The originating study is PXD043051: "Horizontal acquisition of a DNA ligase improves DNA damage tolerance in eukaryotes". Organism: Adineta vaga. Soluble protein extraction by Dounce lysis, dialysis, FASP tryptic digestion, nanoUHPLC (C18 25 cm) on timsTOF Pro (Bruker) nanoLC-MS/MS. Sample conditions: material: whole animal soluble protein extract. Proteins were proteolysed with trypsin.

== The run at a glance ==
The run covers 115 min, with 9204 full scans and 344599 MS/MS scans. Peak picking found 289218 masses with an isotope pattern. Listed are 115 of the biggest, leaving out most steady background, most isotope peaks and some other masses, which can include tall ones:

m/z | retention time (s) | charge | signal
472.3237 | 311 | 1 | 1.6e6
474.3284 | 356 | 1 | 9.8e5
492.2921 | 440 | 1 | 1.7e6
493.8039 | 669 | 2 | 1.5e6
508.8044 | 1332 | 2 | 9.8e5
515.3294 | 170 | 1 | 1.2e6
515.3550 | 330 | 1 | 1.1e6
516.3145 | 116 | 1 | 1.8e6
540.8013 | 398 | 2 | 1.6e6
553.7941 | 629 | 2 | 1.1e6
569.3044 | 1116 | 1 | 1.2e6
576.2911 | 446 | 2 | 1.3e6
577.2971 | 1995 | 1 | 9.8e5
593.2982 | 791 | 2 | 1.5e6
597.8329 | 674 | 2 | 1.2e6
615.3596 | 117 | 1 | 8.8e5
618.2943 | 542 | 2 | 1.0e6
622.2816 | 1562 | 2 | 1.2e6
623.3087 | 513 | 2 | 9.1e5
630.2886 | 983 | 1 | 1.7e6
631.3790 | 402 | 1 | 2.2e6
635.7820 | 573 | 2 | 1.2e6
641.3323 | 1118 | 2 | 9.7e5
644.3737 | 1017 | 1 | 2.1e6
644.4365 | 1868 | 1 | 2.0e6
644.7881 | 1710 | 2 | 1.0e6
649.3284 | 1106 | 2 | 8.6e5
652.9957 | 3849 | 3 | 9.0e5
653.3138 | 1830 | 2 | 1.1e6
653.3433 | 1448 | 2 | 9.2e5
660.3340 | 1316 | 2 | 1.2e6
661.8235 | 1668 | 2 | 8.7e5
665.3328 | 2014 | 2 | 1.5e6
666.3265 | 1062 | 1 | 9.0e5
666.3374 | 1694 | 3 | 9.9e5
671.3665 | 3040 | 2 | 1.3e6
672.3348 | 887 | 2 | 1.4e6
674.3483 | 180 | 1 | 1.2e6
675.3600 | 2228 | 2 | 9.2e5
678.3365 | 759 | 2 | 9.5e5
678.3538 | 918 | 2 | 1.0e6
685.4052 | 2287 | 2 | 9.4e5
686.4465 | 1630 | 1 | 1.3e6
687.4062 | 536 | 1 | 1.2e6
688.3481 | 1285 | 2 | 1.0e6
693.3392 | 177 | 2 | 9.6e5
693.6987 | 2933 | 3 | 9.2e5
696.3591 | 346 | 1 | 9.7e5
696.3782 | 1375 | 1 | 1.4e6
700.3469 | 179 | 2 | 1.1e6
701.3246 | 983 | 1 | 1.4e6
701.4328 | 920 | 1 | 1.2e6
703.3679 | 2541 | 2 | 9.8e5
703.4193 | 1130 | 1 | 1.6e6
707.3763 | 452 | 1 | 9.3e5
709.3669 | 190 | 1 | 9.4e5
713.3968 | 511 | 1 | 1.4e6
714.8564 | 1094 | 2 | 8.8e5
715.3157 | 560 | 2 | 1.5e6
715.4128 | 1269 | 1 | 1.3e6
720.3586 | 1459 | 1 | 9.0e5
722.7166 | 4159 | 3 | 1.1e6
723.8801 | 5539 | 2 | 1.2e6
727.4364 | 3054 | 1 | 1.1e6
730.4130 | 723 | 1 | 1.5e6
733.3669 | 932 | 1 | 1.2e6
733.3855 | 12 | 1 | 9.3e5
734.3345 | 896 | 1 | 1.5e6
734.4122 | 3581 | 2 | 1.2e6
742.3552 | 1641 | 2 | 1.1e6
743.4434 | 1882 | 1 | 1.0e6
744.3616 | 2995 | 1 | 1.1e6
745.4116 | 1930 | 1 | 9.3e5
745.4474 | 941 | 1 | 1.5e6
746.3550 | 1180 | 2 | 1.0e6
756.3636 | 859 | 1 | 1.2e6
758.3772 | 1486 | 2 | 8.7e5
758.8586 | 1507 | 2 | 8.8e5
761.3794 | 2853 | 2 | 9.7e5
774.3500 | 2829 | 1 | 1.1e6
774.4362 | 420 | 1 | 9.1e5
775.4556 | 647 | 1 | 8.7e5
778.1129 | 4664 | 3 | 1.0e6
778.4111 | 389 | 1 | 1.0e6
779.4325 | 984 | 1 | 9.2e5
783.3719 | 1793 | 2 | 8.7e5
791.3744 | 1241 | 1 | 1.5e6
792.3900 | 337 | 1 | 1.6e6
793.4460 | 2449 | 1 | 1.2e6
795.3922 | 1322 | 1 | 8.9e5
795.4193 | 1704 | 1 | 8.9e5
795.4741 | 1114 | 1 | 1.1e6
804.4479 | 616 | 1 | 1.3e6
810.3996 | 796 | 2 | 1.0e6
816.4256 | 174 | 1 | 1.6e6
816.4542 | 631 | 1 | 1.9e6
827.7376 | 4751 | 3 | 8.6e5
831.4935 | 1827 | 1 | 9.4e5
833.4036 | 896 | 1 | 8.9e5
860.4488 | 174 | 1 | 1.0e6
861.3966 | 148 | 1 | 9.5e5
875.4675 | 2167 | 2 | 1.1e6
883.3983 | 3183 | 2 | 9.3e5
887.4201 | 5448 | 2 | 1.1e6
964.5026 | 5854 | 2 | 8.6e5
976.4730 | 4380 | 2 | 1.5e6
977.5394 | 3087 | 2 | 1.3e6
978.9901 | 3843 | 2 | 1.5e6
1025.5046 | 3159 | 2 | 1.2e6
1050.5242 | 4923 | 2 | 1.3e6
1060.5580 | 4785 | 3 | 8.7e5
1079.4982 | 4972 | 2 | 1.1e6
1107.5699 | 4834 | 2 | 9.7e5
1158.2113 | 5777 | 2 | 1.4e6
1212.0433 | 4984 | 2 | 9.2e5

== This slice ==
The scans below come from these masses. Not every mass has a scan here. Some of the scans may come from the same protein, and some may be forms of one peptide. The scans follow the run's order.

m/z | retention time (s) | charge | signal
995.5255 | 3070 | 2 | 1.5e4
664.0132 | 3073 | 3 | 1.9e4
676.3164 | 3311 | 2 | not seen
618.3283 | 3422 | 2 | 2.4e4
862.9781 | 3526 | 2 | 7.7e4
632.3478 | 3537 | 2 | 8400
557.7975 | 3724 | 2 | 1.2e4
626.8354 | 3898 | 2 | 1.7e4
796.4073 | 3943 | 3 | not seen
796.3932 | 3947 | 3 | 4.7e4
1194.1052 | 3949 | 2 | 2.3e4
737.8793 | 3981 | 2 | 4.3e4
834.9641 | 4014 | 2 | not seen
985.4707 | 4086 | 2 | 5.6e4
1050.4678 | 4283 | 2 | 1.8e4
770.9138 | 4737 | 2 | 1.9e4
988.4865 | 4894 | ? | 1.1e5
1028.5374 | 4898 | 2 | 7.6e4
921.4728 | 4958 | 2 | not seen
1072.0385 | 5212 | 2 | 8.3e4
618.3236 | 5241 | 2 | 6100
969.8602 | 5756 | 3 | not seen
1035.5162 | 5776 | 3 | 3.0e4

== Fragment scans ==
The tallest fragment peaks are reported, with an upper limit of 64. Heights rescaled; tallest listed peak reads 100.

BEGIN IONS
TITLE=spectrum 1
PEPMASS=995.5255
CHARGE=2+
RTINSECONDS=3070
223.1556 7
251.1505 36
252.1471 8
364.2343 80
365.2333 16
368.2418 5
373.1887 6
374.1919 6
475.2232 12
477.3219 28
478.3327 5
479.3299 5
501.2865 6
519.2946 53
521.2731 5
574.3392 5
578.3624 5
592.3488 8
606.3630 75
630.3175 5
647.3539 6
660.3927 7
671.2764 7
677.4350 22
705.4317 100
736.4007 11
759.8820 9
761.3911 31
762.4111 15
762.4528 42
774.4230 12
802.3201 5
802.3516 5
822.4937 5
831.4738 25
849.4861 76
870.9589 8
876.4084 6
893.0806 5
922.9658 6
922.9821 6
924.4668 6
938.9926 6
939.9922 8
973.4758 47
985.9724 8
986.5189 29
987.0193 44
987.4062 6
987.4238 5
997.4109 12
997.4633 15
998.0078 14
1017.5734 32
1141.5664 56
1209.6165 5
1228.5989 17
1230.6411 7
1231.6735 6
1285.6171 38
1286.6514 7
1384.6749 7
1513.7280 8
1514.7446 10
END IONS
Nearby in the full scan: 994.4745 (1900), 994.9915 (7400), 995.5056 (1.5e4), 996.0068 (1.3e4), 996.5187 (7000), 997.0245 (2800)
Fragment assignments:
mz,ion
519.2946,y_4
647.3539,y_5 +Q
761.3911,y_6 +N
973.4758,y_8 +PD
1141.5664,y_10 +PA
1228.5989,y_11 +S
1285.6171,y_12 +G
1384.6749,y_13 +V
1513.7280,y_14 +E
938.9926,y_17++ +HII
251.1505,b_2 +LH
364.2343,b_3 +I
477.3219,b_4 +I
606.3630,b_5 +E
705.4317,b_6 +V
762.4528,b_7 +G
849.4861,b_8 +S
1017.5734,b_10 +PA
501.2865,y_4-H2O
831.4738,b_8-H2O
223.1556,a_2
677.4350,a_6
986.5189,prec-H2O++
987.0193,prec-NH3++
373.1887,internal QPF
Suggested sequence: LHIIEVGSPAPDNQPFQK
Assignment confidence: very high
Source protein: a variant or close relative of Clathrin heavy chain (IZO911_LOCUS37828, A0A818KBX3, Adineta steineri)

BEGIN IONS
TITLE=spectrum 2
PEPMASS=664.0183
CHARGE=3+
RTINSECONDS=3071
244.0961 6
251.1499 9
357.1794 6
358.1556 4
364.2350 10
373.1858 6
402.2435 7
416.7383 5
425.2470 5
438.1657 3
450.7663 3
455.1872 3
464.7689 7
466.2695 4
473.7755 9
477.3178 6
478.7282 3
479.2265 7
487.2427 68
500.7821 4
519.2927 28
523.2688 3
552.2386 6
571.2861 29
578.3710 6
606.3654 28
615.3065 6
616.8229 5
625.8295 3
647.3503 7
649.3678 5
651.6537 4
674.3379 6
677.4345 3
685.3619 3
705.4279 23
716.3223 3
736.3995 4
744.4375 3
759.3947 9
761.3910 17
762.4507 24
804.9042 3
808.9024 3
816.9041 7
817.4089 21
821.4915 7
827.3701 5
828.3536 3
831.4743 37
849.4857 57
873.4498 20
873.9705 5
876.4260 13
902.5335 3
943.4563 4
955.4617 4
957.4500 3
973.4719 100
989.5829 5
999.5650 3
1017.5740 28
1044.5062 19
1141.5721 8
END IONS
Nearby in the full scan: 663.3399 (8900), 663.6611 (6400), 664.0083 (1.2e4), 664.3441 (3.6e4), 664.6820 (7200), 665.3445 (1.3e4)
Same neutral mass as scan 1, at another charge and at about the same time. The peaks in common include scan 1's b_7, b_8, b_10, y_4, y_5, y_6, y_8 and y_10.
Fragment assignments:
mz,ion
519.2927,y_4
647.3503,y_5 +Q
761.3910,y_6 +N
876.4260,y_7 +D
973.4719,y_8 +P
487.2427,y_8++
1044.5062,y_9 +A
1141.5721,y_10 +P
571.2861,y_10++
251.1499,b_2 +LH
364.2350,b_3 +I
477.3178,b_4 +I
606.3654,b_5 +E
705.4279,b_6 +V
762.4507,b_7 +G
849.4857,b_8 +S
425.2470,b_8++
473.7755,b_9++ +P
1017.5740,b_10 +A
955.4617,y_8-H2O
478.7282,y_8-NH3++
804.9042,y_15-H2O++
744.4375,b_7-H2O
831.4743,b_8-H2O
464.7689,b_9-H2O++
999.5650,b_10-H2O
578.3710,a_5
677.4345,a_6
821.4915,a_8
989.5829,a_10
373.1858,internal QPF
455.1872,internal PDNQ
552.2386,internal PDNQP
Suggested sequence: LHIIEVGSPAPDNQPFQK
Assignment confidence: very high
Source protein: a variant or close relative of Clathrin heavy chain (IZO911_LOCUS37828, A0A818KBX3, Adineta steineri)

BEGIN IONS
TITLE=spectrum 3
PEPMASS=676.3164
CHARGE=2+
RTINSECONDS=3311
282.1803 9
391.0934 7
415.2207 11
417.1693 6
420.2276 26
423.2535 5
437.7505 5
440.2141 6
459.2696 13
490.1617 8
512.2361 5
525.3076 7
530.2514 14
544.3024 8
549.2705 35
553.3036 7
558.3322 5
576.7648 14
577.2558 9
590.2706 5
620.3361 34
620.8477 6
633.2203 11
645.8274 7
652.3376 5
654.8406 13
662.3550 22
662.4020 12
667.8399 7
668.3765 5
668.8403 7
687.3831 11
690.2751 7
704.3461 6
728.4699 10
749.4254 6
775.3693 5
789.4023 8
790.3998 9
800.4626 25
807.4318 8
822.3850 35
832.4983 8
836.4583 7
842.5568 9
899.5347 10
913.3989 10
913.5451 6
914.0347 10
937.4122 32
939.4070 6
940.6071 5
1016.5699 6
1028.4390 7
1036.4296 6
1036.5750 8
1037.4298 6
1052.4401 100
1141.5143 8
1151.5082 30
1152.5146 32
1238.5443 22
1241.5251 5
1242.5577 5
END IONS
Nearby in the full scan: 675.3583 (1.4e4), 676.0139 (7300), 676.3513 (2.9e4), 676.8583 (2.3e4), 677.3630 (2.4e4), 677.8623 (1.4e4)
Fragment assignments:
mz,ion
420.2276,y_3 +C[Carbamidomethyl]LK
549.2705,y_4 +E
662.3550,y_5 +L
822.3850,y_6 +C[Carbamidomethyl]
937.4122,y_7 +D
1052.4401,y_8 +D
1151.5082,y_9 +V
1238.5443,y_10 +S
415.2207,b_4
530.2514,b_5 +D
690.2751,b_6 +C[Carbamidomethyl]
282.1803,b_3-H2O
512.2361,b_5-H2O
391.0934,internal DDC[Carbamidomethyl]
490.1617,internal VDDC[Carbamidomethyl]
1152.5146,y_9 isotope
Suggested sequence: LSVDDC[Carbamidomethyl]LEC[Carbamidomethyl]LK
Assignment confidence: low
Competing matches: LSVDDC[Carbamidomethyl]IEC[Carbamidomethyl]LK [low]
The sequence fits with Ile and with Leu.
Source protein: a variant or close relative of Clathrin heavy chain (IZO911_LOCUS37828, A0A818KBX3, Adineta steineri)
Probable second peptide in the scan: LPNEVLEVGGGLR [z=2] - y_5 459.2696, y_6 558.3322, y_7 687.3831, y_8 800.4626, y_9 899.5347

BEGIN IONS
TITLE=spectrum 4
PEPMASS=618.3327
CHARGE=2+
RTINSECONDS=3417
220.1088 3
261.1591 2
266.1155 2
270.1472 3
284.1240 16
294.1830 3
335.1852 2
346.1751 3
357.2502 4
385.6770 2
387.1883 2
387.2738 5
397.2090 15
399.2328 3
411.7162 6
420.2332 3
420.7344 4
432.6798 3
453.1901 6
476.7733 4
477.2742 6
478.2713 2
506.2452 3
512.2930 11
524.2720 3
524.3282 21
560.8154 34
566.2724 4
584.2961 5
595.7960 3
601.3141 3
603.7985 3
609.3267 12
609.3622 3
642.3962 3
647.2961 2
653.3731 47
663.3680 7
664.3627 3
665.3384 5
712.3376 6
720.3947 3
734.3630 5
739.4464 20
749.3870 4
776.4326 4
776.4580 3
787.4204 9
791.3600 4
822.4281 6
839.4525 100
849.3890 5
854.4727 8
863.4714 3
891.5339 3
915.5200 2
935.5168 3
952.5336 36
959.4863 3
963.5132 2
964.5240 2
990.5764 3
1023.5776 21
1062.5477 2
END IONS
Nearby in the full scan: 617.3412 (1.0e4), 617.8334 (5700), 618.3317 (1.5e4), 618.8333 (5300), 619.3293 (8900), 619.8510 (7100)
Fragment assignments:
mz,ion
387.2738,y_3 +VLR
524.3282,y_4 +H
653.3731,y_5 +E
839.4525,y_6 +W
420.2332,y_6++
952.5336,y_7 +L
476.7733,y_7++
1023.5776,y_8 +A
512.2930,y_8++
560.8154,y_9++ +P
284.1240,b_3 +DPA
397.2090,b_4 +L
712.3376,b_6 +WE
849.3890,b_7 +H
822.4281,y_6-NH3
411.7162,y_6-NH3++
935.5168,y_7-NH3
266.1155,b_3-H2O
609.3267,prec-H2O++
453.1901,internal WEH
566.2724,internal LWEH
734.3630,internal PALWEH
Suggested sequence: DPALWEHVLR
Assignment confidence: very high
Source protein: a variant or close relative of Clathrin heavy chain (IZO911_LOCUS37828, A0A818KBX3, Adineta steineri)

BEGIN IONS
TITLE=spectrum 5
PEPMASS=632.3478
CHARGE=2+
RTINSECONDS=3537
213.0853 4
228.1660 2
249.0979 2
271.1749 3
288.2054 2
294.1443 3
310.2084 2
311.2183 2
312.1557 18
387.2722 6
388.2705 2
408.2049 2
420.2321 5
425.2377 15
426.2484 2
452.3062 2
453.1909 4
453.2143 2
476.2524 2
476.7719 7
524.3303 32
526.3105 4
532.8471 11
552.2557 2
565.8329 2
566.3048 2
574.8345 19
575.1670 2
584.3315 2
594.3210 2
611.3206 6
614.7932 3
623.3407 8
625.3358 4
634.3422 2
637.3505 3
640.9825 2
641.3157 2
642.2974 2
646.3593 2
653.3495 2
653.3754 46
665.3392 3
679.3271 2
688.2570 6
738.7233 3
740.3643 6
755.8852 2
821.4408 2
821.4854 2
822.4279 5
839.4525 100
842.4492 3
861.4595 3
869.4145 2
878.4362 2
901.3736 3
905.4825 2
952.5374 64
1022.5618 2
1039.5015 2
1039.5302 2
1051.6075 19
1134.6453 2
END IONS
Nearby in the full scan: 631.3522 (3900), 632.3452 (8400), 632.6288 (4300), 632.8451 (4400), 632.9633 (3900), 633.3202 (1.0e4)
Fragment assignments:
mz,ion
288.2054,y_2 +LR
387.2722,y_3 +V
524.3303,y_4 +H
653.3754,y_5 +E
839.4525,y_6 +W
420.2321,y_6++
952.5374,y_7 +L
476.7719,y_7++
1051.6075,y_8 +V
526.3105,y_8++
574.8345,y_9++ +P
213.0853,b_2 +DP
312.1557,b_3 +V
425.2377,b_4 +L
611.3206,b_5 +W
740.3643,b_6 +E
271.1749,y_2-NH3
821.4408,y_6-H2O
822.4279,y_6-NH3
565.8329,y_9-H2O++
294.1443,b_3-H2O
623.3407,prec-H2O++
453.1909,internal WEH
552.2557,internal WEHV
625.3358,internal PVLWE
Suggested sequence: DPVLWEHVLR
Assignment confidence: very high
Source protein: a variant or close relative of Clathrin heavy chain (IZO911_LOCUS37828, A0A818KBX3, Adineta steineri)

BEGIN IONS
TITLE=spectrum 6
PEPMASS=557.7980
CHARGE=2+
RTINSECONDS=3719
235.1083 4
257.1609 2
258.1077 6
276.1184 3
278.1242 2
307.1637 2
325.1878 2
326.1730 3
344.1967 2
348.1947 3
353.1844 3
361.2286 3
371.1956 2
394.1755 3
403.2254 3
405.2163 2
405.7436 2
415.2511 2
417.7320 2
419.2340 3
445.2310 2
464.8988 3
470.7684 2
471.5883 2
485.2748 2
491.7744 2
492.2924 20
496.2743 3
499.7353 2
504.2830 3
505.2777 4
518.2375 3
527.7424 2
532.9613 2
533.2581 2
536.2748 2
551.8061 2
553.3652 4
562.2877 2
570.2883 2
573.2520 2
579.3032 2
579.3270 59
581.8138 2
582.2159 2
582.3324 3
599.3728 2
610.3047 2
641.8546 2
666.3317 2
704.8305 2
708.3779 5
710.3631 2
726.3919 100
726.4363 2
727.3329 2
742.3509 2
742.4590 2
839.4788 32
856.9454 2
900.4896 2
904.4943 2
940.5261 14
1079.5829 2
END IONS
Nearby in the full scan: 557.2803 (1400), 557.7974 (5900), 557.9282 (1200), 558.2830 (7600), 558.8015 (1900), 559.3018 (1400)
Fragment assignments:
mz,ion
492.2924,y_4
579.3270,y_5 +S
726.3919,y_6 +F
839.4788,y_7 +L
940.5261,y_8 +T
470.7684,y_8++
276.1184,b_3 +SST
536.2748,b_5 +LF
257.1609,y_2-NH3
708.3779,y_6-H2O
505.2777,y_9-H2O++
258.1077,b_3-H2O
371.1956,b_4-H2O
235.1083,internal FS
348.1947,internal LFS
405.2163,internal SFAV
Suggested sequence: SSTLFSFAVR
Assignment confidence: very high
Source protein: a variant or close relative of Clathrin heavy chain (IZO911_LOCUS37828, A0A818KBX3, Adineta steineri)

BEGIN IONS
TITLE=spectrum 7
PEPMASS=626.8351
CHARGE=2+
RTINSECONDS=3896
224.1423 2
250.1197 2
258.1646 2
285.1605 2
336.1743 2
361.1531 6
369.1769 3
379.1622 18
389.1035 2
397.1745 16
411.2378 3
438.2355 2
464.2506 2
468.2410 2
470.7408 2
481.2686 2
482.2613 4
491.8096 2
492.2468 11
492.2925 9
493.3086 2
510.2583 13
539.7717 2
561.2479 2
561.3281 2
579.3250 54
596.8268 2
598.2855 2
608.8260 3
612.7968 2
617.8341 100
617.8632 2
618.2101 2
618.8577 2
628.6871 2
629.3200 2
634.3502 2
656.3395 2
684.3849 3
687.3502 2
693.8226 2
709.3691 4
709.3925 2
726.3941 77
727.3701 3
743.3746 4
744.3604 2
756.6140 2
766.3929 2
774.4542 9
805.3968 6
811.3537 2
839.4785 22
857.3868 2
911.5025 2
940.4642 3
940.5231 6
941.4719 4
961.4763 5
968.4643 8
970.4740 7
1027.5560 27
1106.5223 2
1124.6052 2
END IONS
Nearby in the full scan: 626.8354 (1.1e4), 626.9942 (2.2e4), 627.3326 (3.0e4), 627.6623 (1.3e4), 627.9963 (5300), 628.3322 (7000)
Fragment assignments:
mz,ion
492.2925,y_4
579.3250,y_5 +S
726.3941,y_6 +F
839.4785,y_7 +L
940.5231,y_8 +T
1027.5560,y_9 +S
1124.6052,y_10 +P
709.3691,y_6-NH3
411.2378,y_7-H2O++
397.1745,b_4-NH3
510.2583,b_5-NH3
656.3395,b_6-H2O
743.3746,b_7-H2O
744.3604,b_7-NH3
961.4763,b_9-H2O
617.8341,prec-H2O++
Suggested sequence: QPSTLFSFAVR
Assignment confidence: very high
Source protein: a variant or close relative of Clathrin heavy chain (IZO911_LOCUS37828, A0A818KBX3, Adineta steineri)

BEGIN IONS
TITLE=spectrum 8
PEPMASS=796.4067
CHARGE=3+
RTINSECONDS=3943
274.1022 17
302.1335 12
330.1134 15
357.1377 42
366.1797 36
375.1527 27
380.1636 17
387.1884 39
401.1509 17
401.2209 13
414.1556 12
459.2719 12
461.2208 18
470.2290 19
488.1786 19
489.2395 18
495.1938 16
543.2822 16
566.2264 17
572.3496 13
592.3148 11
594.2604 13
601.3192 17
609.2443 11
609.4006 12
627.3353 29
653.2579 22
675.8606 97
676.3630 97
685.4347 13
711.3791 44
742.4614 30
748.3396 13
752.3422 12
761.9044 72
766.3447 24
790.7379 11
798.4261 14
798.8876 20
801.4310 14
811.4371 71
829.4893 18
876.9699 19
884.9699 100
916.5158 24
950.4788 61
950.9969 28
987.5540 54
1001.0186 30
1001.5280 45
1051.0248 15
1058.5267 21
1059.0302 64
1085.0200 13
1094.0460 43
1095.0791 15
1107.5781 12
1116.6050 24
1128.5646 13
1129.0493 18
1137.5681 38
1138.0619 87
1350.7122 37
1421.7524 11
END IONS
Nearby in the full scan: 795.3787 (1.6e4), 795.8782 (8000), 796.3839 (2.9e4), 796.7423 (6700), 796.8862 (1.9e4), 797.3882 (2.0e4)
Fragment assignments:
mz,ion
459.2719,y_4
572.3496,y_5 +I
685.4347,y_6 +I
742.4614,y_7 +G
829.4893,y_8 +S
916.5158,y_9 +S
987.5540,y_10 +A
1116.6050,y_11 +E
627.3353,y_12++ +H
1350.7122,y_13 +P
675.8606,y_13++
1421.7524,y_14 +A
711.3791,y_14++
761.9044,y_15++ +T
811.4371,y_16++ +V
884.9699,y_17++ +F
1001.0186,y_19++ +TM
1058.5267,y_20++ +D
1094.0460,y_21++ +A
1137.5681,y_22++ +S
387.1884,b_4
766.3447,b_7 +TMF
1128.5646,y_22-H2O++
1129.0493,y_22-NH3++
470.2290,b_5-H2O
748.3396,b_7-H2O
790.7379,prec-NH3+++
274.1022,internal SAD
375.1527,internal SADT
380.1636,internal TMF
495.1938,internal DTMF
676.3630,y_13++ isotope
1001.5280,y_19++ isotope
1138.0619,y_22++ isotope
Suggested sequence: ISADTMFVTAPHEASSGIIAVNR
Assignment confidence: very high
Source protein: a variant or close relative of Clathrin heavy chain (IZO911_LOCUS37828, A0A818KBX3, Adineta steineri)

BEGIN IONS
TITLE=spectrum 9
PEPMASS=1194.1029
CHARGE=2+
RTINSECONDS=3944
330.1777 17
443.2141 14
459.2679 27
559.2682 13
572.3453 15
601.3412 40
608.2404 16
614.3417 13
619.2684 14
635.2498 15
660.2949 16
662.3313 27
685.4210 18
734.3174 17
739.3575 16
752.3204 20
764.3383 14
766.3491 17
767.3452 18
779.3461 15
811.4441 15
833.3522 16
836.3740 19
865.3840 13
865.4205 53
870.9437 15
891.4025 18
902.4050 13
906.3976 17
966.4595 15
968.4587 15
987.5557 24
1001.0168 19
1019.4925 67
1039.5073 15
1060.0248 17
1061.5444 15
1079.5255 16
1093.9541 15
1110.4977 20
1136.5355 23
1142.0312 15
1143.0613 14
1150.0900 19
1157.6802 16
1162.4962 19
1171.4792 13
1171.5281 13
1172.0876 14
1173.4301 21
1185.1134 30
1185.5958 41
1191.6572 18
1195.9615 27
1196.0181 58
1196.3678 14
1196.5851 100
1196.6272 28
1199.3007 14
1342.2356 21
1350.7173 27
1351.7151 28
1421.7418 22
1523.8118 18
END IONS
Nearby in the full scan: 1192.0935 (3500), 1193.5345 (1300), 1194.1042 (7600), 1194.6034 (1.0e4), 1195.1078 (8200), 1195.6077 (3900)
The same neutral mass as scan 8, in a different charge state and at about the same time. Recurring here: scan 8's b_7, y_4, y_5, y_10, y_13, y_14, y_16++ and y_19++.
Fragment assignments:
mz,ion
459.2679,y_4
572.3453,y_5 +I
987.5557,y_10
1350.7173,y_13 +PHE
1421.7418,y_14 +A
811.4441,y_16++ +VT
1001.0168,y_19++ +TMF
619.2684,b_6
766.3491,b_7 +F
865.4205,b_8 +V
966.4595,b_9 +T
1019.4925,b_10-H2O
1185.1134,prec-H2O++
1185.5958,prec-NH3++
1351.7151,y_13 isotope
Suggested sequence: ISADTMFVTAPHEASSGIIAVNR
Assignment confidence: high
Source protein: a variant or close relative of Clathrin heavy chain (IZO911_LOCUS37828, A0A818KBX3, Adineta steineri)

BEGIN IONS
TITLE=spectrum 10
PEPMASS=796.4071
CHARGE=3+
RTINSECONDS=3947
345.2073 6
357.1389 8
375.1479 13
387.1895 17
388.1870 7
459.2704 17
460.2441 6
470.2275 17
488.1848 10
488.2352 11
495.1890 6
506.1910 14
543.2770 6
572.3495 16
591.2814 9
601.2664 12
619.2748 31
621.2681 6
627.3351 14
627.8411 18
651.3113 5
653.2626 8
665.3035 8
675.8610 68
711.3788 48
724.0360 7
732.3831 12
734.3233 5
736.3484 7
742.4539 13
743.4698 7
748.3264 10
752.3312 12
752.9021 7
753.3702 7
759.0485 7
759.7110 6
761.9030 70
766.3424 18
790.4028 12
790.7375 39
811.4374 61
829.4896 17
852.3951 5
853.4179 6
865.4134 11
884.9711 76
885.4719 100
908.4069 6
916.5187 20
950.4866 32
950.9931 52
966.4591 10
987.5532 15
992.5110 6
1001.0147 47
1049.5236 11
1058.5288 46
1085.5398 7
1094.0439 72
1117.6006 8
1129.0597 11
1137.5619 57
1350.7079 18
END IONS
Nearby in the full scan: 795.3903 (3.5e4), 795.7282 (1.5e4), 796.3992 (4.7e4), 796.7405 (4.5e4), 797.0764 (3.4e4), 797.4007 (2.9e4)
Same precursor as scan 8 and at about the same time. Recurring here: that scan's y_14++, y_15++, y_16++, y_17++, y_19++, y_20++, y_21++ and y_22++.
Fragment assignments:
mz,ion
459.2704,y_4
572.3495,y_5 +I
742.4539,y_7 +GI
829.4896,y_8 +S
916.5187,y_9 +S
987.5532,y_10 +A
627.3351,y_12++ +HE
1350.7079,y_13 +P
675.8610,y_13++
711.3788,y_14++ +A
761.9030,y_15++ +T
811.4374,y_16++ +V
884.9711,y_17++ +F
950.4866,y_18++ +M
1001.0147,y_19++ +T
1058.5288,y_20++ +D
1094.0439,y_21++ +A
1137.5619,y_22++ +S
387.1895,b_4
488.2352,b_5 +T
619.2748,b_6 +M
766.3424,b_7 +F
865.4134,b_8 +V
966.4591,b_9 +T
736.3484,b_14++
752.9021,y_15-H2O++
992.5110,y_19-NH3++
1049.5236,y_20-H2O++
1085.5398,y_21-NH3++
1129.0597,y_22-NH3++
470.2275,b_5-H2O
601.2664,b_6-H2O
748.3264,b_7-H2O
591.2814,a_6
790.4028,prec-H2O+++
790.7375,prec-NH3+++
375.1479,internal SADT
495.1890,internal DTMF
627.8411,y_12++ isotope
885.4719,y_17++ isotope
950.9931,y_18++ isotope
Suggested sequence: ISADTMFVTAPHEASSGIIAVNR
Assignment confidence: very high
Source protein: a variant or close relative of Clathrin heavy chain (IZO911_LOCUS37828, A0A818KBX3, Adineta steineri)

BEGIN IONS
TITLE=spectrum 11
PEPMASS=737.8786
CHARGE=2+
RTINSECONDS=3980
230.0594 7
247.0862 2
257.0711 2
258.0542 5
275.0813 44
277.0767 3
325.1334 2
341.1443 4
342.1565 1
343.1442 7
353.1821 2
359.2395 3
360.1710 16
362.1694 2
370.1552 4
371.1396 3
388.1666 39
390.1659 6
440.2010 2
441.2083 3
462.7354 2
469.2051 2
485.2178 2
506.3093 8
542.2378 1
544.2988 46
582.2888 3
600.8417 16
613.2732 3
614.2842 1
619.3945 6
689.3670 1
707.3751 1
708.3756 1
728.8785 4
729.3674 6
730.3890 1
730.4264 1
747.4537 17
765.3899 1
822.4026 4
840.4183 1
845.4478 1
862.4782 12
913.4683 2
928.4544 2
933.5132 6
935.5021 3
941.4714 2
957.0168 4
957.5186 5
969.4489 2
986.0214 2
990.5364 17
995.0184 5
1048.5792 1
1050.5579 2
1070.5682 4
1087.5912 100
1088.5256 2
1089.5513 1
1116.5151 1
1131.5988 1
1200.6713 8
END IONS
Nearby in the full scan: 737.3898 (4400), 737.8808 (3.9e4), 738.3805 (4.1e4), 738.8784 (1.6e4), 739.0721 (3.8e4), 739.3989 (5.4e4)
Fragment assignments:
mz,ion
359.2395,y_3 +LAR
506.3093,y_4 +F
619.3945,y_5 +L
747.4537,y_6 +Q
862.4782,y_7 +D
933.5132,y_8 +A
990.5364,y_9 +G
1087.5912,y_10 +P
544.2988,y_10++
1200.6713,y_11 +L
600.8417,y_11++
275.0813,b_2 +C[Carbamidomethyl]N
388.1666,b_3 +L
485.2178,b_4 +P
542.2378,b_5 +G
613.2732,b_6 +A
969.4489,b_9 +DQL
1116.5151,b_10 +F
730.4264,y_6-NH3
845.4478,y_7-NH3
1070.5682,y_10-NH3
257.0711,b_2-H2O
258.0542,b_2-NH3
370.1552,b_3-H2O
371.1396,b_3-NH3
247.0862,a_2
360.1710,a_3
1088.5256,a_10
728.8785,prec-H2O++
729.3674,prec-NH3++
341.1443,internal PGAD
469.2051,internal PGADQ
582.2888,internal PGADQL
Suggested sequence: C[Carbamidomethyl]NLPGADQLFLAR
Assignment confidence: very high
Source protein: a variant or close relative of Clathrin heavy chain (IZO911_LOCUS37828, A0A818KBX3, Adineta steineri)

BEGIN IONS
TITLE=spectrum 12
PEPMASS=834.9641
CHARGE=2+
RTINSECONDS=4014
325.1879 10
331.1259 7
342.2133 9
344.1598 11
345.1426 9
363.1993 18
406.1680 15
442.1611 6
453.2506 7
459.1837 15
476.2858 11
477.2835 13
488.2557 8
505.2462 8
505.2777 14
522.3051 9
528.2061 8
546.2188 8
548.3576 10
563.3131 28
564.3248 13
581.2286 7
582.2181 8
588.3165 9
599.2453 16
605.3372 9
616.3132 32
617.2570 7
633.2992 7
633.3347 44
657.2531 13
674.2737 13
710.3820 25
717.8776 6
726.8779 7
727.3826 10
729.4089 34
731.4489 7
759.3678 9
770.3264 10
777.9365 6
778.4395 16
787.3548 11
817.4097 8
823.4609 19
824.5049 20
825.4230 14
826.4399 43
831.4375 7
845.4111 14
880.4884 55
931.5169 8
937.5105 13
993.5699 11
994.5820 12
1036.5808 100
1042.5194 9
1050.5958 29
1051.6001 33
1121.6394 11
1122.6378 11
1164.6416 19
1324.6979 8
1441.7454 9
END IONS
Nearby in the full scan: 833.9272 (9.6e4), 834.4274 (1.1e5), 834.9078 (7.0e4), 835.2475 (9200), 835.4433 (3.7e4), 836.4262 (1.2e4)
Fragment assignments:
mz,ion
548.3576,y_4
824.5049,y_6 +YI
1036.5808,y_8 +PD
1164.6416,y_9 +Q
1441.7454,y_11 +NY
342.2133,b_3 +KVN
505.2777,b_4 +Y
633.3347,b_5 +Q
845.4111,b_7 +PD
325.1879,b_3-NH3
616.3132,b_5-NH3
477.2835,a_4
605.3372,a_5
826.4399,prec-NH3++
Suggested sequence: KVNYQPDYIFLLR
Assignment confidence: very high
Source protein: a variant or close relative of Clathrin heavy chain (IZO911_LOCUS37828, A0A818KBX3, Adineta steineri)

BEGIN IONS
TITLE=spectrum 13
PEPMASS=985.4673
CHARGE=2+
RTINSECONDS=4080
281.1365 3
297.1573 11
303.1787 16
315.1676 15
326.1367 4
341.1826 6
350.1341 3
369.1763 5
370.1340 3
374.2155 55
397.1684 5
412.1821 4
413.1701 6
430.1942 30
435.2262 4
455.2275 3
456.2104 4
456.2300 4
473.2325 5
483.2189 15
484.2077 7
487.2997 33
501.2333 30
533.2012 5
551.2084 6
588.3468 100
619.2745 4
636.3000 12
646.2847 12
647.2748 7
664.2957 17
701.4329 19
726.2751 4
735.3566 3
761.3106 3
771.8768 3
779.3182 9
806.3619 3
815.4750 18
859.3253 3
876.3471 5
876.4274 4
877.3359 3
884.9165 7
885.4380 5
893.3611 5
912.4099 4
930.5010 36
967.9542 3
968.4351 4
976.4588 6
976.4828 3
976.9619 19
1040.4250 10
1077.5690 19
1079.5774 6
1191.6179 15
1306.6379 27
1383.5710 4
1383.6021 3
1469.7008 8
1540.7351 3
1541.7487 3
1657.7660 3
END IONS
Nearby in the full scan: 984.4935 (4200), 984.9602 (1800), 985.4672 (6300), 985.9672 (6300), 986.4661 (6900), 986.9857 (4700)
Fragment assignments:
mz,ion
303.1787,y_2 +QR
374.2155,y_3 +A
487.2997,y_4 +L
588.3468,y_5 +T
701.4329,y_6 +I
815.4750,y_7 +N
930.5010,y_8 +D
1077.5690,y_9 +F
1191.6179,y_10 +N
1306.6379,y_11 +D
1469.7008,y_12 +Y
735.3566,y_12++
1540.7351,y_13 +A
315.1676,b_3 +NSI
430.1942,b_4 +D
501.2333,b_5 +A
664.2957,b_6 +Y
779.3182,b_7 +D
893.3611,b_8 +N
1040.4250,b_9 +F
876.4274,y_15-NH3++
297.1573,b_3-H2O
412.1821,b_4-H2O
413.1701,b_4-NH3
483.2189,b_5-H2O
484.2077,b_5-NH3
646.2847,b_6-H2O
647.2748,b_6-NH3
761.3106,b_7-H2O
876.3471,b_8-NH3
636.3000,a_6
976.4588,prec-H2O++
976.9619,prec-NH3++
350.1341,internal DAY
1541.7487,y_13 isotope
Suggested sequence: NSIDAYDNFDNITLAQR
Assignment confidence: very high
Source protein: a variant or close relative of Clathrin heavy chain (IZO911_LOCUS37828, A0A818KBX3, Adineta steineri)

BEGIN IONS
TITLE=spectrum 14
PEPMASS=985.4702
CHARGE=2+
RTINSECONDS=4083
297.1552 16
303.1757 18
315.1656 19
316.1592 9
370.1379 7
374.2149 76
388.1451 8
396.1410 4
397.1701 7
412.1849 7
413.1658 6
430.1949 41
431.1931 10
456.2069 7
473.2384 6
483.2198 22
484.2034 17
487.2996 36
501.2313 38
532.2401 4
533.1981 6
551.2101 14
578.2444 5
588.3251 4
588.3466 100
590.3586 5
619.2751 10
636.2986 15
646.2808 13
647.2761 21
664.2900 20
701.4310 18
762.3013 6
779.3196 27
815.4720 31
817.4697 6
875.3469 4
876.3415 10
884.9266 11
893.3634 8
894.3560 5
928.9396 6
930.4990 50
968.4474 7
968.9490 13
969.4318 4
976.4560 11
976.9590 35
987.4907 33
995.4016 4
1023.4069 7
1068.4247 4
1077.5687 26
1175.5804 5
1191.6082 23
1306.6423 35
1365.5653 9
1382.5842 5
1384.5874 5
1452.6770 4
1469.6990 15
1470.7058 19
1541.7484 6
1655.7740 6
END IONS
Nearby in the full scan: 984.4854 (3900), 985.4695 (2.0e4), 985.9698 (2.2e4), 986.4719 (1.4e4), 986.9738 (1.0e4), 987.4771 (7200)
The same precursor as scan 13 and at about the same time. Shared peaks include scan 13's y_5, y_6, y_7, y_8, y_9, y_10, y_11 and y_12.
Fragment assignments:
mz,ion
303.1757,y_2 +QR
374.2149,y_3 +A
487.2996,y_4 +L
588.3466,y_5 +T
701.4310,y_6 +I
815.4720,y_7 +N
930.4990,y_8 +D
1077.5687,y_9 +F
1191.6082,y_10 +N
1306.6423,y_11 +D
1469.6990,y_12 +Y
1655.7740,y_14 +DA
884.9266,y_15++ +I
315.1656,b_3 +NSI
430.1949,b_4 +D
501.2313,b_5 +A
664.2900,b_6 +Y
779.3196,b_7 +D
893.3634,b_8 +N
1382.5842,b_12
1452.6770,y_12-NH3
297.1552,b_3-H2O
412.1849,b_4-H2O
413.1658,b_4-NH3
483.2198,b_5-H2O
484.2034,b_5-NH3
646.2808,b_6-H2O
762.3013,b_7-NH3
875.3469,b_8-H2O
876.3415,b_8-NH3
1023.4069,b_9-NH3
1365.5653,b_12-NH3
473.2384,a_5
636.2986,a_6
976.4560,prec-H2O++
976.9590,prec-NH3++
1470.7058,y_12 isotope
Suggested sequence: NSIDAYDNFDNITLAQR
Assignment confidence: very high
Source protein: a variant or close relative of Clathrin heavy chain (IZO911_LOCUS37828, A0A818KBX3, Adineta steineri)

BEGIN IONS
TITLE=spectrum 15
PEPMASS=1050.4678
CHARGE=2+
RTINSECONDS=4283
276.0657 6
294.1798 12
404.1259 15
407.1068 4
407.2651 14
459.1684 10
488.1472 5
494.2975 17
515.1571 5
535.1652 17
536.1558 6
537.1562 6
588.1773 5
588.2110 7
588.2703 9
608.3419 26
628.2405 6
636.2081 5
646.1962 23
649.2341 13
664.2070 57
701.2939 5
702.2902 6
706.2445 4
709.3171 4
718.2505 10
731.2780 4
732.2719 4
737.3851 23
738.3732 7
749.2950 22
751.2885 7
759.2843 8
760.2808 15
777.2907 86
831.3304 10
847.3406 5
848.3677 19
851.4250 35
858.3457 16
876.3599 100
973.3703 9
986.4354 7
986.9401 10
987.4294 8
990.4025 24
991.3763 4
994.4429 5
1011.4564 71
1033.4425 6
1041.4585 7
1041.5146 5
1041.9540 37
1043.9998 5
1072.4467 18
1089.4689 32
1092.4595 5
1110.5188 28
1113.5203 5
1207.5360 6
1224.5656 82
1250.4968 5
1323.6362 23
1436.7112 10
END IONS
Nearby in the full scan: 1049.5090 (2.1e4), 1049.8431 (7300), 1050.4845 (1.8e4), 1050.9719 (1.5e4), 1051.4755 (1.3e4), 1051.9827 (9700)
Fragment assignments:
mz,ion
294.1798,y_2 +FK
407.2651,y_3 +L
494.2975,y_4 +S
608.3419,y_5 +N
737.3851,y_6 +E
851.4250,y_7 +N
1011.4564,y_8 +C[Carbamidomethyl]
1110.5188,y_9 +V
1224.5656,y_10 +N
876.3599,b_8
990.4025,b_9 +N
1089.4689,b_10 +V
1207.5360,y_10-NH3
858.3457,b_8-H2O
973.3703,b_9-NH3
1072.4467,b_10-NH3
848.3677,a_8
1041.4585,prec-H2O++
1041.9540,prec-NH3++
276.0657,internal C[Carbamidomethyl]D
404.1259,internal C[Carbamidomethyl]NE
407.1068,internal C[Carbamidomethyl]DM
Suggested sequence: GGC[Carbamidomethyl]DMELINVC[Carbamidomethyl]NENSLFK
Assignment confidence: very high
Source protein: a variant or close relative of Clathrin heavy chain (IZO911_LOCUS37828, A0A818KBX3, Adineta steineri)

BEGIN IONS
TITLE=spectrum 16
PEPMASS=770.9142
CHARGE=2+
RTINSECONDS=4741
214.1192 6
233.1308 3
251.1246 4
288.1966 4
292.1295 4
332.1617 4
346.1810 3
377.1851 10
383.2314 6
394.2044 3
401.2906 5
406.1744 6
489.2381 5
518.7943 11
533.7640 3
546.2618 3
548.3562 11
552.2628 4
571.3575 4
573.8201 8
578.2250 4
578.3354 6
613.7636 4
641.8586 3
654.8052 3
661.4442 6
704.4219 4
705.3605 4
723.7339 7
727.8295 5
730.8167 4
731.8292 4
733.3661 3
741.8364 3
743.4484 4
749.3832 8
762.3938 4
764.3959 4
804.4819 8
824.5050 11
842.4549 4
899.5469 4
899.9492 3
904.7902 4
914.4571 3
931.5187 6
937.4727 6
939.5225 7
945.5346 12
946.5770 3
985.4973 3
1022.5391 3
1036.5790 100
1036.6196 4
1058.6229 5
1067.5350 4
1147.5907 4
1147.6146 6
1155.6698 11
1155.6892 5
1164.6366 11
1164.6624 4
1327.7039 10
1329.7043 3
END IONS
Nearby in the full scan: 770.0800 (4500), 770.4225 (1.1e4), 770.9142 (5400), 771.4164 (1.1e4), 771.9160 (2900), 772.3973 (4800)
Against scan 12, the neutral mass is about 128.10 Da lighter. The peaks in common include that scan's y_4, y_6, y_8 and y_9. Shifted by that mass: that scan's b_3 to 214.1192 (b_2 here), b_4 to 377.1851 (b_3 here).
Fragment assignments:
mz,ion
401.2906,y_3 +LLR
548.3562,y_4 +F
661.4442,y_5 +I
824.5050,y_6 +Y
939.5225,y_7 +D
1036.5790,y_8 +P
518.7943,y_8++
1164.6366,y_9 +Q
1327.7039,y_10 +Y
214.1192,b_2 +VN
377.1851,b_3 +Y
1147.6146,y_9-NH3
573.8201,y_9-H2O++
762.3938,prec-NH3++
292.1295,internal YQ
406.1744,internal NYQ
489.2381,internal PDYI
749.3832,internal PDYIFL
Suggested sequence: VNYQPDYIFLLR
Assignment confidence: very high
Source protein: a variant or close relative of Clathrin heavy chain (IZO911_LOCUS37828, A0A818KBX3, Adineta steineri)

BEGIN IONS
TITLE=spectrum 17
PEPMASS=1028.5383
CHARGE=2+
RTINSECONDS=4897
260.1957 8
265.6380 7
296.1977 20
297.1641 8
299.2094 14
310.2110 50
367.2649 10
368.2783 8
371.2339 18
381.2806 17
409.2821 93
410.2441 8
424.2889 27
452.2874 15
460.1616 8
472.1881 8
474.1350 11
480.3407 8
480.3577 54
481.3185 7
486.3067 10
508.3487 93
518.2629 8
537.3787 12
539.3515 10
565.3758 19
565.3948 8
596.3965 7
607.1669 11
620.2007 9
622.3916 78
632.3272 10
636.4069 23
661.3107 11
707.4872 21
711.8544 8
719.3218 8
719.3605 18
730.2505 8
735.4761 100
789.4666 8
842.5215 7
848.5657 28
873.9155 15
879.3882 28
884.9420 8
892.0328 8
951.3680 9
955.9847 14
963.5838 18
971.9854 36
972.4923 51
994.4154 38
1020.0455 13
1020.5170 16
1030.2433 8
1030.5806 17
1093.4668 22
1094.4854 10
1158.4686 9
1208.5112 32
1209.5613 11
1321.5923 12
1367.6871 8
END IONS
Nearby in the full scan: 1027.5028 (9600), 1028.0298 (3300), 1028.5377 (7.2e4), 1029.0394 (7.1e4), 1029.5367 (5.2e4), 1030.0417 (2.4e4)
Fragment assignments:
mz,ion
260.1957,y_2 +IK
632.3272,y_5 +EDQ
719.3605,y_6 +S
879.3882,y_7 +C[Carbamidomethyl]
994.4154,y_8 +D
1093.4668,y_9 +V
1208.5112,y_10 +D
1321.5923,y_11 +L
661.3107,y_11++
873.9155,y_16++
971.9854,y_18++ +PV
310.2110,b_3 +LPV
409.2821,b_4 +V
508.3487,b_5 +V
565.3758,b_6 +G
622.3916,b_7 +G
735.4761,b_8 +L
848.5657,b_9 +L
963.5838,b_10 +D
371.2339,y_3-NH3
480.3577,a_5
537.3787,a_6
296.1977,internal PVV
452.2874,internal PVVVG
972.4923,y_18++ isotope
Suggested sequence: LPVVVGGLLDVDC[Carbamidomethyl]SEDQIK
Assignment confidence: very high
Source protein: a variant or close relative of Clathrin heavy chain (IZO911_LOCUS37828, A0A818KBX3, Adineta steineri)

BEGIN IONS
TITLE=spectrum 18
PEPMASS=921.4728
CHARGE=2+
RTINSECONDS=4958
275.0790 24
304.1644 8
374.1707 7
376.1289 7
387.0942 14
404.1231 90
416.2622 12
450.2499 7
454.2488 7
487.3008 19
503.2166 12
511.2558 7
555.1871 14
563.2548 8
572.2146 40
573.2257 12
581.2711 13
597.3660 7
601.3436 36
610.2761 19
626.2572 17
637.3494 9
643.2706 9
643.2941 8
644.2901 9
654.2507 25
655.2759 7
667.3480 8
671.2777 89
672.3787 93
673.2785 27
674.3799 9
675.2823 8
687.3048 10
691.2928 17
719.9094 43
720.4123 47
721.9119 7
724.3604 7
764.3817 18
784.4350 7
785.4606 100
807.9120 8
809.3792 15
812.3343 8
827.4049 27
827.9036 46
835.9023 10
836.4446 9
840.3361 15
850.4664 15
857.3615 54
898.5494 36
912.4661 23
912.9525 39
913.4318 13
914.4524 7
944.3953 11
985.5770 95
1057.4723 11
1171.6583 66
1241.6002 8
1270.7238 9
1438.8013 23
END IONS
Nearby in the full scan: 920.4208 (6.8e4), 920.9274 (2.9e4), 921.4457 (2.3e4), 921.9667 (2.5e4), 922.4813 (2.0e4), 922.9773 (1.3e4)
Fragment assignments:
mz,ion
416.2622,y_3 +QIR
487.3008,y_4 +A
601.3436,y_5 +N
672.3787,y_6 +A
785.4606,y_7 +L
898.5494,y_8 +I
985.5770,y_9 +S
1171.6583,y_10 +W
1270.7238,y_11 +V
1438.8013,y_13 +PA
719.9094,y_13++
784.4350,y_14++ +E
275.0790,b_2 +C[Carbamidomethyl]N
404.1231,b_3 +E
572.2146,b_5 +PA
671.2777,b_6 +V
857.3615,b_7 +W
944.3953,b_8 +S
1057.4723,b_9 +I
1241.6002,b_11 +LA
387.0942,b_3-NH3
555.1871,b_5-NH3
654.2507,b_6-NH3
840.3361,b_7-NH3
376.1289,a_3
912.4661,prec-H2O++
912.9525,prec-NH3++
720.4123,y_13++ isotope
Suggested sequence: C[Carbamidomethyl]NEPAVWSILANAQIR
Assignment confidence: very high
Source protein: a variant or close relative of Clathrin heavy chain (IZO911_LOCUS37828, A0A818KBX3, Adineta steineri)

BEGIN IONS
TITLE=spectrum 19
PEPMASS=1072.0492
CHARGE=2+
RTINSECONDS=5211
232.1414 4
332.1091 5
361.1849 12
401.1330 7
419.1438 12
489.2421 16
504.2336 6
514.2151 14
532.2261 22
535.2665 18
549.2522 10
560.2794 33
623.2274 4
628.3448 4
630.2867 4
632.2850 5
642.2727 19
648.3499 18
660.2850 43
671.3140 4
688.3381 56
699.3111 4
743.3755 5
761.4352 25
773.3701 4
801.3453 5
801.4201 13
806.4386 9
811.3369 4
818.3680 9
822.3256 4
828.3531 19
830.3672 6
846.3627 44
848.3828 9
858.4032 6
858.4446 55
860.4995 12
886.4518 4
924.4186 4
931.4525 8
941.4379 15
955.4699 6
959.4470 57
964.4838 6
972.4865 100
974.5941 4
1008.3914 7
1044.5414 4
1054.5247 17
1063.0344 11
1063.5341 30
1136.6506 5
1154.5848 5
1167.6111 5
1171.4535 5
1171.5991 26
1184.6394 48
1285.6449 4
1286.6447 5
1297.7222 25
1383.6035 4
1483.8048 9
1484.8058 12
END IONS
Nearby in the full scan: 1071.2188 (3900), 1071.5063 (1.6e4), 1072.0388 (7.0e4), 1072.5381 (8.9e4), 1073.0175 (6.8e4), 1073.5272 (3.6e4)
Fragment assignments:
mz,ion
232.1414,y_2 +GR
361.1849,y_3 +E
489.2421,y_4 +Q
560.2794,y_5 +A
688.3381,y_6 +Q
801.4201,y_7 +I
858.4446,y_8 +G
972.4865,y_9 +N
1184.6394,y_11 +LV
1297.7222,y_12 +L
1483.8048,y_13 +W
806.4386,y_14++ +Q
332.1091,b_3 +TDD
419.1438,b_4 +S
532.2261,b_5 +L
660.2850,b_6 +Q
846.3627,b_7 +W
959.4470,b_8 +L
1171.5991,b_10 +LV
1285.6449,b_11 +N
671.3140,y_6-NH3
1167.6111,y_11-NH3
401.1330,b_4-H2O
514.2151,b_5-H2O
642.2727,b_6-H2O
828.3531,b_7-H2O
941.4379,b_8-H2O
1054.5247,b_9-H2O
1154.5848,b_10-NH3
504.2336,a_5
632.2850,a_6
818.3680,a_7
931.4525,a_8
1063.0344,prec-H2O++
1063.5341,prec-NH3++
1286.6447,b_11 isotope
1484.8058,y_13 isotope
Suggested sequence: TDDSLQWLLVNGIQAQEGR
Assignment confidence: very high
Source protein: a variant or close relative of Clathrin heavy chain (IZO911_LOCUS37828, A0A818KBX3, Adineta steineri)

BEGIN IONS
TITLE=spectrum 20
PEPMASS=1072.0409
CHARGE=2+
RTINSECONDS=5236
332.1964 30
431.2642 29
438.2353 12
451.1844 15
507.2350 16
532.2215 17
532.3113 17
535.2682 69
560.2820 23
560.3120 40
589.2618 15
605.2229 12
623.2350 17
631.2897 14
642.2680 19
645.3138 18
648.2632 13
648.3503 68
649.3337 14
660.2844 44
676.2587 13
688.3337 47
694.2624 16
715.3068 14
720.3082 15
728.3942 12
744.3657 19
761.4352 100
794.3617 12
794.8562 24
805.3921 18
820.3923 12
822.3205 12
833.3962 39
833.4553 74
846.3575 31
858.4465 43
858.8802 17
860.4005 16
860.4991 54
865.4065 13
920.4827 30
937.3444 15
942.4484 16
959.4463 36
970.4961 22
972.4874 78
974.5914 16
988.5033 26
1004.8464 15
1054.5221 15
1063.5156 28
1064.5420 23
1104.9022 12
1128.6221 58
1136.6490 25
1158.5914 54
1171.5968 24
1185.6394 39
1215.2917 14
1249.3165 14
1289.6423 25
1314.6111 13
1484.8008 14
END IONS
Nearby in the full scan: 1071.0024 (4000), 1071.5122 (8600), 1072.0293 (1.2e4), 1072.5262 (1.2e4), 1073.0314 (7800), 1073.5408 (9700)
Same precursor as scan 19 and at about the same time. Shared peaks include scan 19's b_6, b_7, b_8, b_10, y_5, y_6, y_8 and y_9.
Fragment assignments:
mz,ion
560.2820,y_5
688.3337,y_6 +Q
858.4465,y_8 +GI
972.4874,y_9 +N
532.2215,b_5
660.2844,b_6 +Q
846.3575,b_7 +W
959.4463,b_8 +L
1171.5968,b_10 +LV
642.2680,b_6-H2O
1054.5221,b_9-H2O
1063.5156,prec-NH3++
Suggested sequence: TDDSLQWLLVNGIQAQEGR
Assignment confidence: high
Source protein: a variant or close relative of Clathrin heavy chain (IZO911_LOCUS37828, A0A818KBX3, Adineta steineri)

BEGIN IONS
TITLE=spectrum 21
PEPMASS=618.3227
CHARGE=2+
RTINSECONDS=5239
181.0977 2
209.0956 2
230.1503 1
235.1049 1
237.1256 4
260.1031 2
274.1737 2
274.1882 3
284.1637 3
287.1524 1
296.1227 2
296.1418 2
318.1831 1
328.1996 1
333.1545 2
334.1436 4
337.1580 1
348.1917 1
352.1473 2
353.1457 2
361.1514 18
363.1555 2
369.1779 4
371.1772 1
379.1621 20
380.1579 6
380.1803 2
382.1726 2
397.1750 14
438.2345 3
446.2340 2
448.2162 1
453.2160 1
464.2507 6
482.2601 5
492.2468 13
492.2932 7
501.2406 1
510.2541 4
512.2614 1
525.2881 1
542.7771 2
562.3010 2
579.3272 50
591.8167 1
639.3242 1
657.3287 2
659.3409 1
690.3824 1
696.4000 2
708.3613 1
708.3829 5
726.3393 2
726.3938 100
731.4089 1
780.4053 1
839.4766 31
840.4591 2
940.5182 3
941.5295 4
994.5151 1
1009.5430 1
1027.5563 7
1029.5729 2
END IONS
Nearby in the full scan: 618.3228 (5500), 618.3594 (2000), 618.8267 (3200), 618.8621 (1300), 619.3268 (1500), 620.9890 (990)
Relative to scan 7, the neutral mass is about 17.02 Da lighter. The peaks in common include scan 7's y_4, y_5, y_6, y_7, y_8 and y_9.
Fragment assignments:
mz,ion
274.1882,y_2 +VR
492.2932,y_4 +FA
579.3272,y_5 +S
726.3938,y_6 +F
839.4766,y_7 +L
940.5182,y_8 +T
1027.5563,y_9 +S
209.0956,b_2 +[Gln->pyro-Glu]-QP
296.1227,b_3 +S
397.1750,b_4 +T
510.2541,b_5 +L
657.3287,b_6 +F
328.1996,y_3-NH3
562.3010,y_5-NH3
708.3829,y_6-H2O
1009.5430,y_9-H2O
379.1621,b_4-H2O
492.2468,b_5-H2O
639.3242,b_6-H2O
726.3393,b_7-H2O
181.0977,a_2
369.1779,a_4
482.2601,a_5
318.1831,internal FAV
348.1917,internal LFS
453.2160,internal FSFA
941.5295,y_8 isotope
Suggested sequence: [Gln->pyro-Glu]-QPSTLFSFAVR
Assignment confidence: very high
Source protein: a variant or close relative of Clathrin heavy chain (IZO911_LOCUS37828, A0A818KBX3, Adineta steineri)

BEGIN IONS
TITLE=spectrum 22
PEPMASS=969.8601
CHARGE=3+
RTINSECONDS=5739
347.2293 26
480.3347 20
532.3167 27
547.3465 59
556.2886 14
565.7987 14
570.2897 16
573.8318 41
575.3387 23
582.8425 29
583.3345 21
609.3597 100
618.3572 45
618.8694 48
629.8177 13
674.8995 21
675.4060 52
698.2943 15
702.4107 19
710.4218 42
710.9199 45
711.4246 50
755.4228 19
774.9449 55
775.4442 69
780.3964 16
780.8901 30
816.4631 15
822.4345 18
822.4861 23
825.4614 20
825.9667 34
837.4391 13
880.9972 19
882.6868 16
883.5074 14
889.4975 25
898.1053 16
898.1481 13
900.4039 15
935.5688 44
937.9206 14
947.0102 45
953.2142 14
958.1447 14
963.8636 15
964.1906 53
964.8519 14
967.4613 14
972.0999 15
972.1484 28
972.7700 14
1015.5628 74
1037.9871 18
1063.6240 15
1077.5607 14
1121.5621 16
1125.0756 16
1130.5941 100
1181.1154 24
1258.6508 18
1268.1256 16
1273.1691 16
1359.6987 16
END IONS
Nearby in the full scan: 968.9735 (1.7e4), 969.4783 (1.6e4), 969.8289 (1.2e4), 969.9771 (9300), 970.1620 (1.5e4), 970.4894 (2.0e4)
Fragment assignments:
mz,ion
347.2293,y_3 +TVK
547.3465,y_5 +SI
1015.5628,y_9
1130.5941,y_10 +D
565.7987,y_10++
1258.6508,y_11 +Q
629.8177,y_11++
1359.6987,y_12 +T
780.3964,y_14++ +AE
480.3347,b_4
822.4861,b_7 +DQV
935.5688,b_8 +I
1063.6240,b_9 +Q
532.3167,b_9++
582.8425,b_10++ +T
618.3572,b_11++ +A
674.8995,b_12++ +L
710.4218,b_13++ +A
774.9449,b_14++ +E
825.4614,b_15++ +T
889.4975,b_16++ +Q
947.0102,b_17++ +D
1181.1154,b_21++
573.8318,b_10-H2O++
609.3597,b_11-H2O++
816.4631,b_15-H2O++
880.9972,b_16-NH3++
963.8636,prec-H2O+++
964.1906,prec-NH3+++
710.9199,b_13++ isotope
711.4246,b_13++ 2nd isotope
775.4442,b_14++ isotope
825.9667,b_15++ isotope
Suggested sequence: RPLIDQVIQTALAETQDPEEISITVK
Assignment confidence: high
Source protein: a variant or close relative of Clathrin heavy chain (IZO911_LOCUS37828, A0A818KBX3, Adineta steineri)

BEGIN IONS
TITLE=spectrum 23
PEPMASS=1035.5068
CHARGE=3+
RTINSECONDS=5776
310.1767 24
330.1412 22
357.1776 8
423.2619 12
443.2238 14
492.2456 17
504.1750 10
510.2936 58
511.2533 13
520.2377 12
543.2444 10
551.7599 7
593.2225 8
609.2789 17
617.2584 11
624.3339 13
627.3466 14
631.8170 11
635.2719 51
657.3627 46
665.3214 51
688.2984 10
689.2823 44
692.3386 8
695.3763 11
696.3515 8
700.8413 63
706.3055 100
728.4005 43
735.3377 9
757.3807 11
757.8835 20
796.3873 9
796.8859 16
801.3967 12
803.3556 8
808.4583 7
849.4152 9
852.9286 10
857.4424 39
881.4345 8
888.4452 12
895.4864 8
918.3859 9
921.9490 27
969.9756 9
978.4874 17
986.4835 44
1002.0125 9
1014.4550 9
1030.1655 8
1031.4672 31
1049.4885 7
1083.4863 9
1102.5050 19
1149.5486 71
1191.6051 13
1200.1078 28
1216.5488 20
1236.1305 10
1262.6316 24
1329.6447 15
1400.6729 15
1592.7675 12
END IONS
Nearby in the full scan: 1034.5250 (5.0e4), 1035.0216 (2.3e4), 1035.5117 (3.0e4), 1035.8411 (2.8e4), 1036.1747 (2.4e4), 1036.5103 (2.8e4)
Fragment assignments:
mz,ion
310.1767,y_2 +YK
423.2619,y_3 +I
510.2936,y_4 +S
657.3627,y_5 +F
728.4005,y_6 +A
857.4424,y_7 +E
986.4835,y_8 +E
1149.5486,y_9 +Y
1262.6316,y_10 +L
631.8170,y_10++
796.3873,y_13++ +SNQ
852.9286,y_14++ +I
888.4452,y_15++ +A
1002.0125,y_17++ +NI
1200.1078,y_21++
357.1776,b_3 +LEN
520.2377,b_4 +Y
635.2719,b_5 +D
706.3055,b_6 +A
803.3556,b_7 +P
918.3859,b_8 +D
1031.4672,b_9 +I
1102.5050,b_10 +A
1216.5488,b_11 +N
1329.6447,b_12 +I
1400.6729,b_13 +A
1191.6051,y_21-NH3++
617.2584,b_5-H2O
688.2984,b_6-H2O
689.2823,b_6-NH3
492.2456,a_4
330.1412,internal SNQ
443.2238,internal ISNQ
511.2533,internal FSIY
624.3339,internal PDIANI
796.8859,y_13++ isotope
Suggested sequence: LENYDAPDIANIAISNQLYEEAFSIYK
Assignment confidence: very high
Source protein: a variant or close relative of Clathrin heavy chain (IZO911_LOCUS37828, A0A818KBX3, Adineta steineri)

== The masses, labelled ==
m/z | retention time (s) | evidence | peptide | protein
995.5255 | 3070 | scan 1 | LHIIEVGSPAPDNQPFQK | a variant or close relative of Clathrin heavy chain (A0A818KBX3)
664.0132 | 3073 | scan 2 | LHIIEVGSPAPDNQPFQK | a variant or close relative of Clathrin heavy chain (A0A818KBX3)
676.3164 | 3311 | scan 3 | LSVDDC[Carbamidomethyl]LEC[Carbamidomethyl]LK (I or L uncertain) | a variant or close relative of Clathrin heavy chain (A0A818KBX3)
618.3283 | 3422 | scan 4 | DPALWEHVLR | a variant or close relative of Clathrin heavy chain (A0A818KBX3)
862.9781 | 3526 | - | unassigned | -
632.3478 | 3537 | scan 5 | DPVLWEHVLR | a variant or close relative of Clathrin heavy chain (A0A818KBX3)
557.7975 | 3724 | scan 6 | SSTLFSFAVR | a variant or close relative of Clathrin heavy chain (A0A818KBX3)
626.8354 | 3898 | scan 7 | QPSTLFSFAVR | a variant or close relative of Clathrin heavy chain (A0A818KBX3)
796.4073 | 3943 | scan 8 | ISADTMFVTAPHEASSGIIAVNR | a variant or close relative of Clathrin heavy chain (A0A818KBX3)
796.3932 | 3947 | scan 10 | ISADTMFVTAPHEASSGIIAVNR | a variant or close relative of Clathrin heavy chain (A0A818KBX3)
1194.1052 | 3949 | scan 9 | ISADTMFVTAPHEASSGIIAVNR | a variant or close relative of Clathrin heavy chain (A0A818KBX3)
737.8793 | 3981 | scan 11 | C[Carbamidomethyl]NLPGADQLFLAR | a variant or close relative of Clathrin heavy chain (A0A818KBX3)
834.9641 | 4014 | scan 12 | KVNYQPDYIFLLR | a variant or close relative of Clathrin heavy chain (A0A818KBX3)
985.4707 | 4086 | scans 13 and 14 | NSIDAYDNFDNITLAQR | a variant or close relative of Clathrin heavy chain (A0A818KBX3)
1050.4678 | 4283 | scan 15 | GGC[Carbamidomethyl]DMELINVC[Carbamidomethyl]NENSLFK | a variant or close relative of Clathrin heavy chain (A0A818KBX3)
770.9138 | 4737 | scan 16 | VNYQPDYIFLLR | a variant or close relative of Clathrin heavy chain (A0A818KBX3)
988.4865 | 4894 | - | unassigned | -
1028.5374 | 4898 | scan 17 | LPVVVGGLLDVDC[Carbamidomethyl]SEDQIK | a variant or close relative of Clathrin heavy chain (A0A818KBX3)
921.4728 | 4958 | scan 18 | C[Carbamidomethyl]NEPAVWSILANAQIR | a variant or close relative of Clathrin heavy chain (A0A818KBX3)
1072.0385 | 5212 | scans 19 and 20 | TDDSLQWLLVNGIQAQEGR | a variant or close relative of Clathrin heavy chain (A0A818KBX3)
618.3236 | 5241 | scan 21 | [Gln->pyro-Glu]-QPSTLFSFAVR | a variant or close relative of Clathrin heavy chain (A0A818KBX3)
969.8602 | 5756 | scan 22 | RPLIDQVIQTALAETQDPEEISITVK | a variant or close relative of Clathrin heavy chain (A0A818KBX3)
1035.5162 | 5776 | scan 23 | LENYDAPDIANIAISNQLYEEAFSIYK | a variant or close relative of Clathrin heavy chain (A0A818KBX3)

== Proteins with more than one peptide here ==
- Scans 1, 2, 3, 4, 5, 6, 7, 8, 9, 10, 11, 12, 13, 14, 15, 16, 17, 18, 19, 20, 21, 22 and 23: 17 peptides of Clathrin heavy chain (IZO911_LOCUS37828, A0A818KBX3, Adineta steineri) or of its close relatives.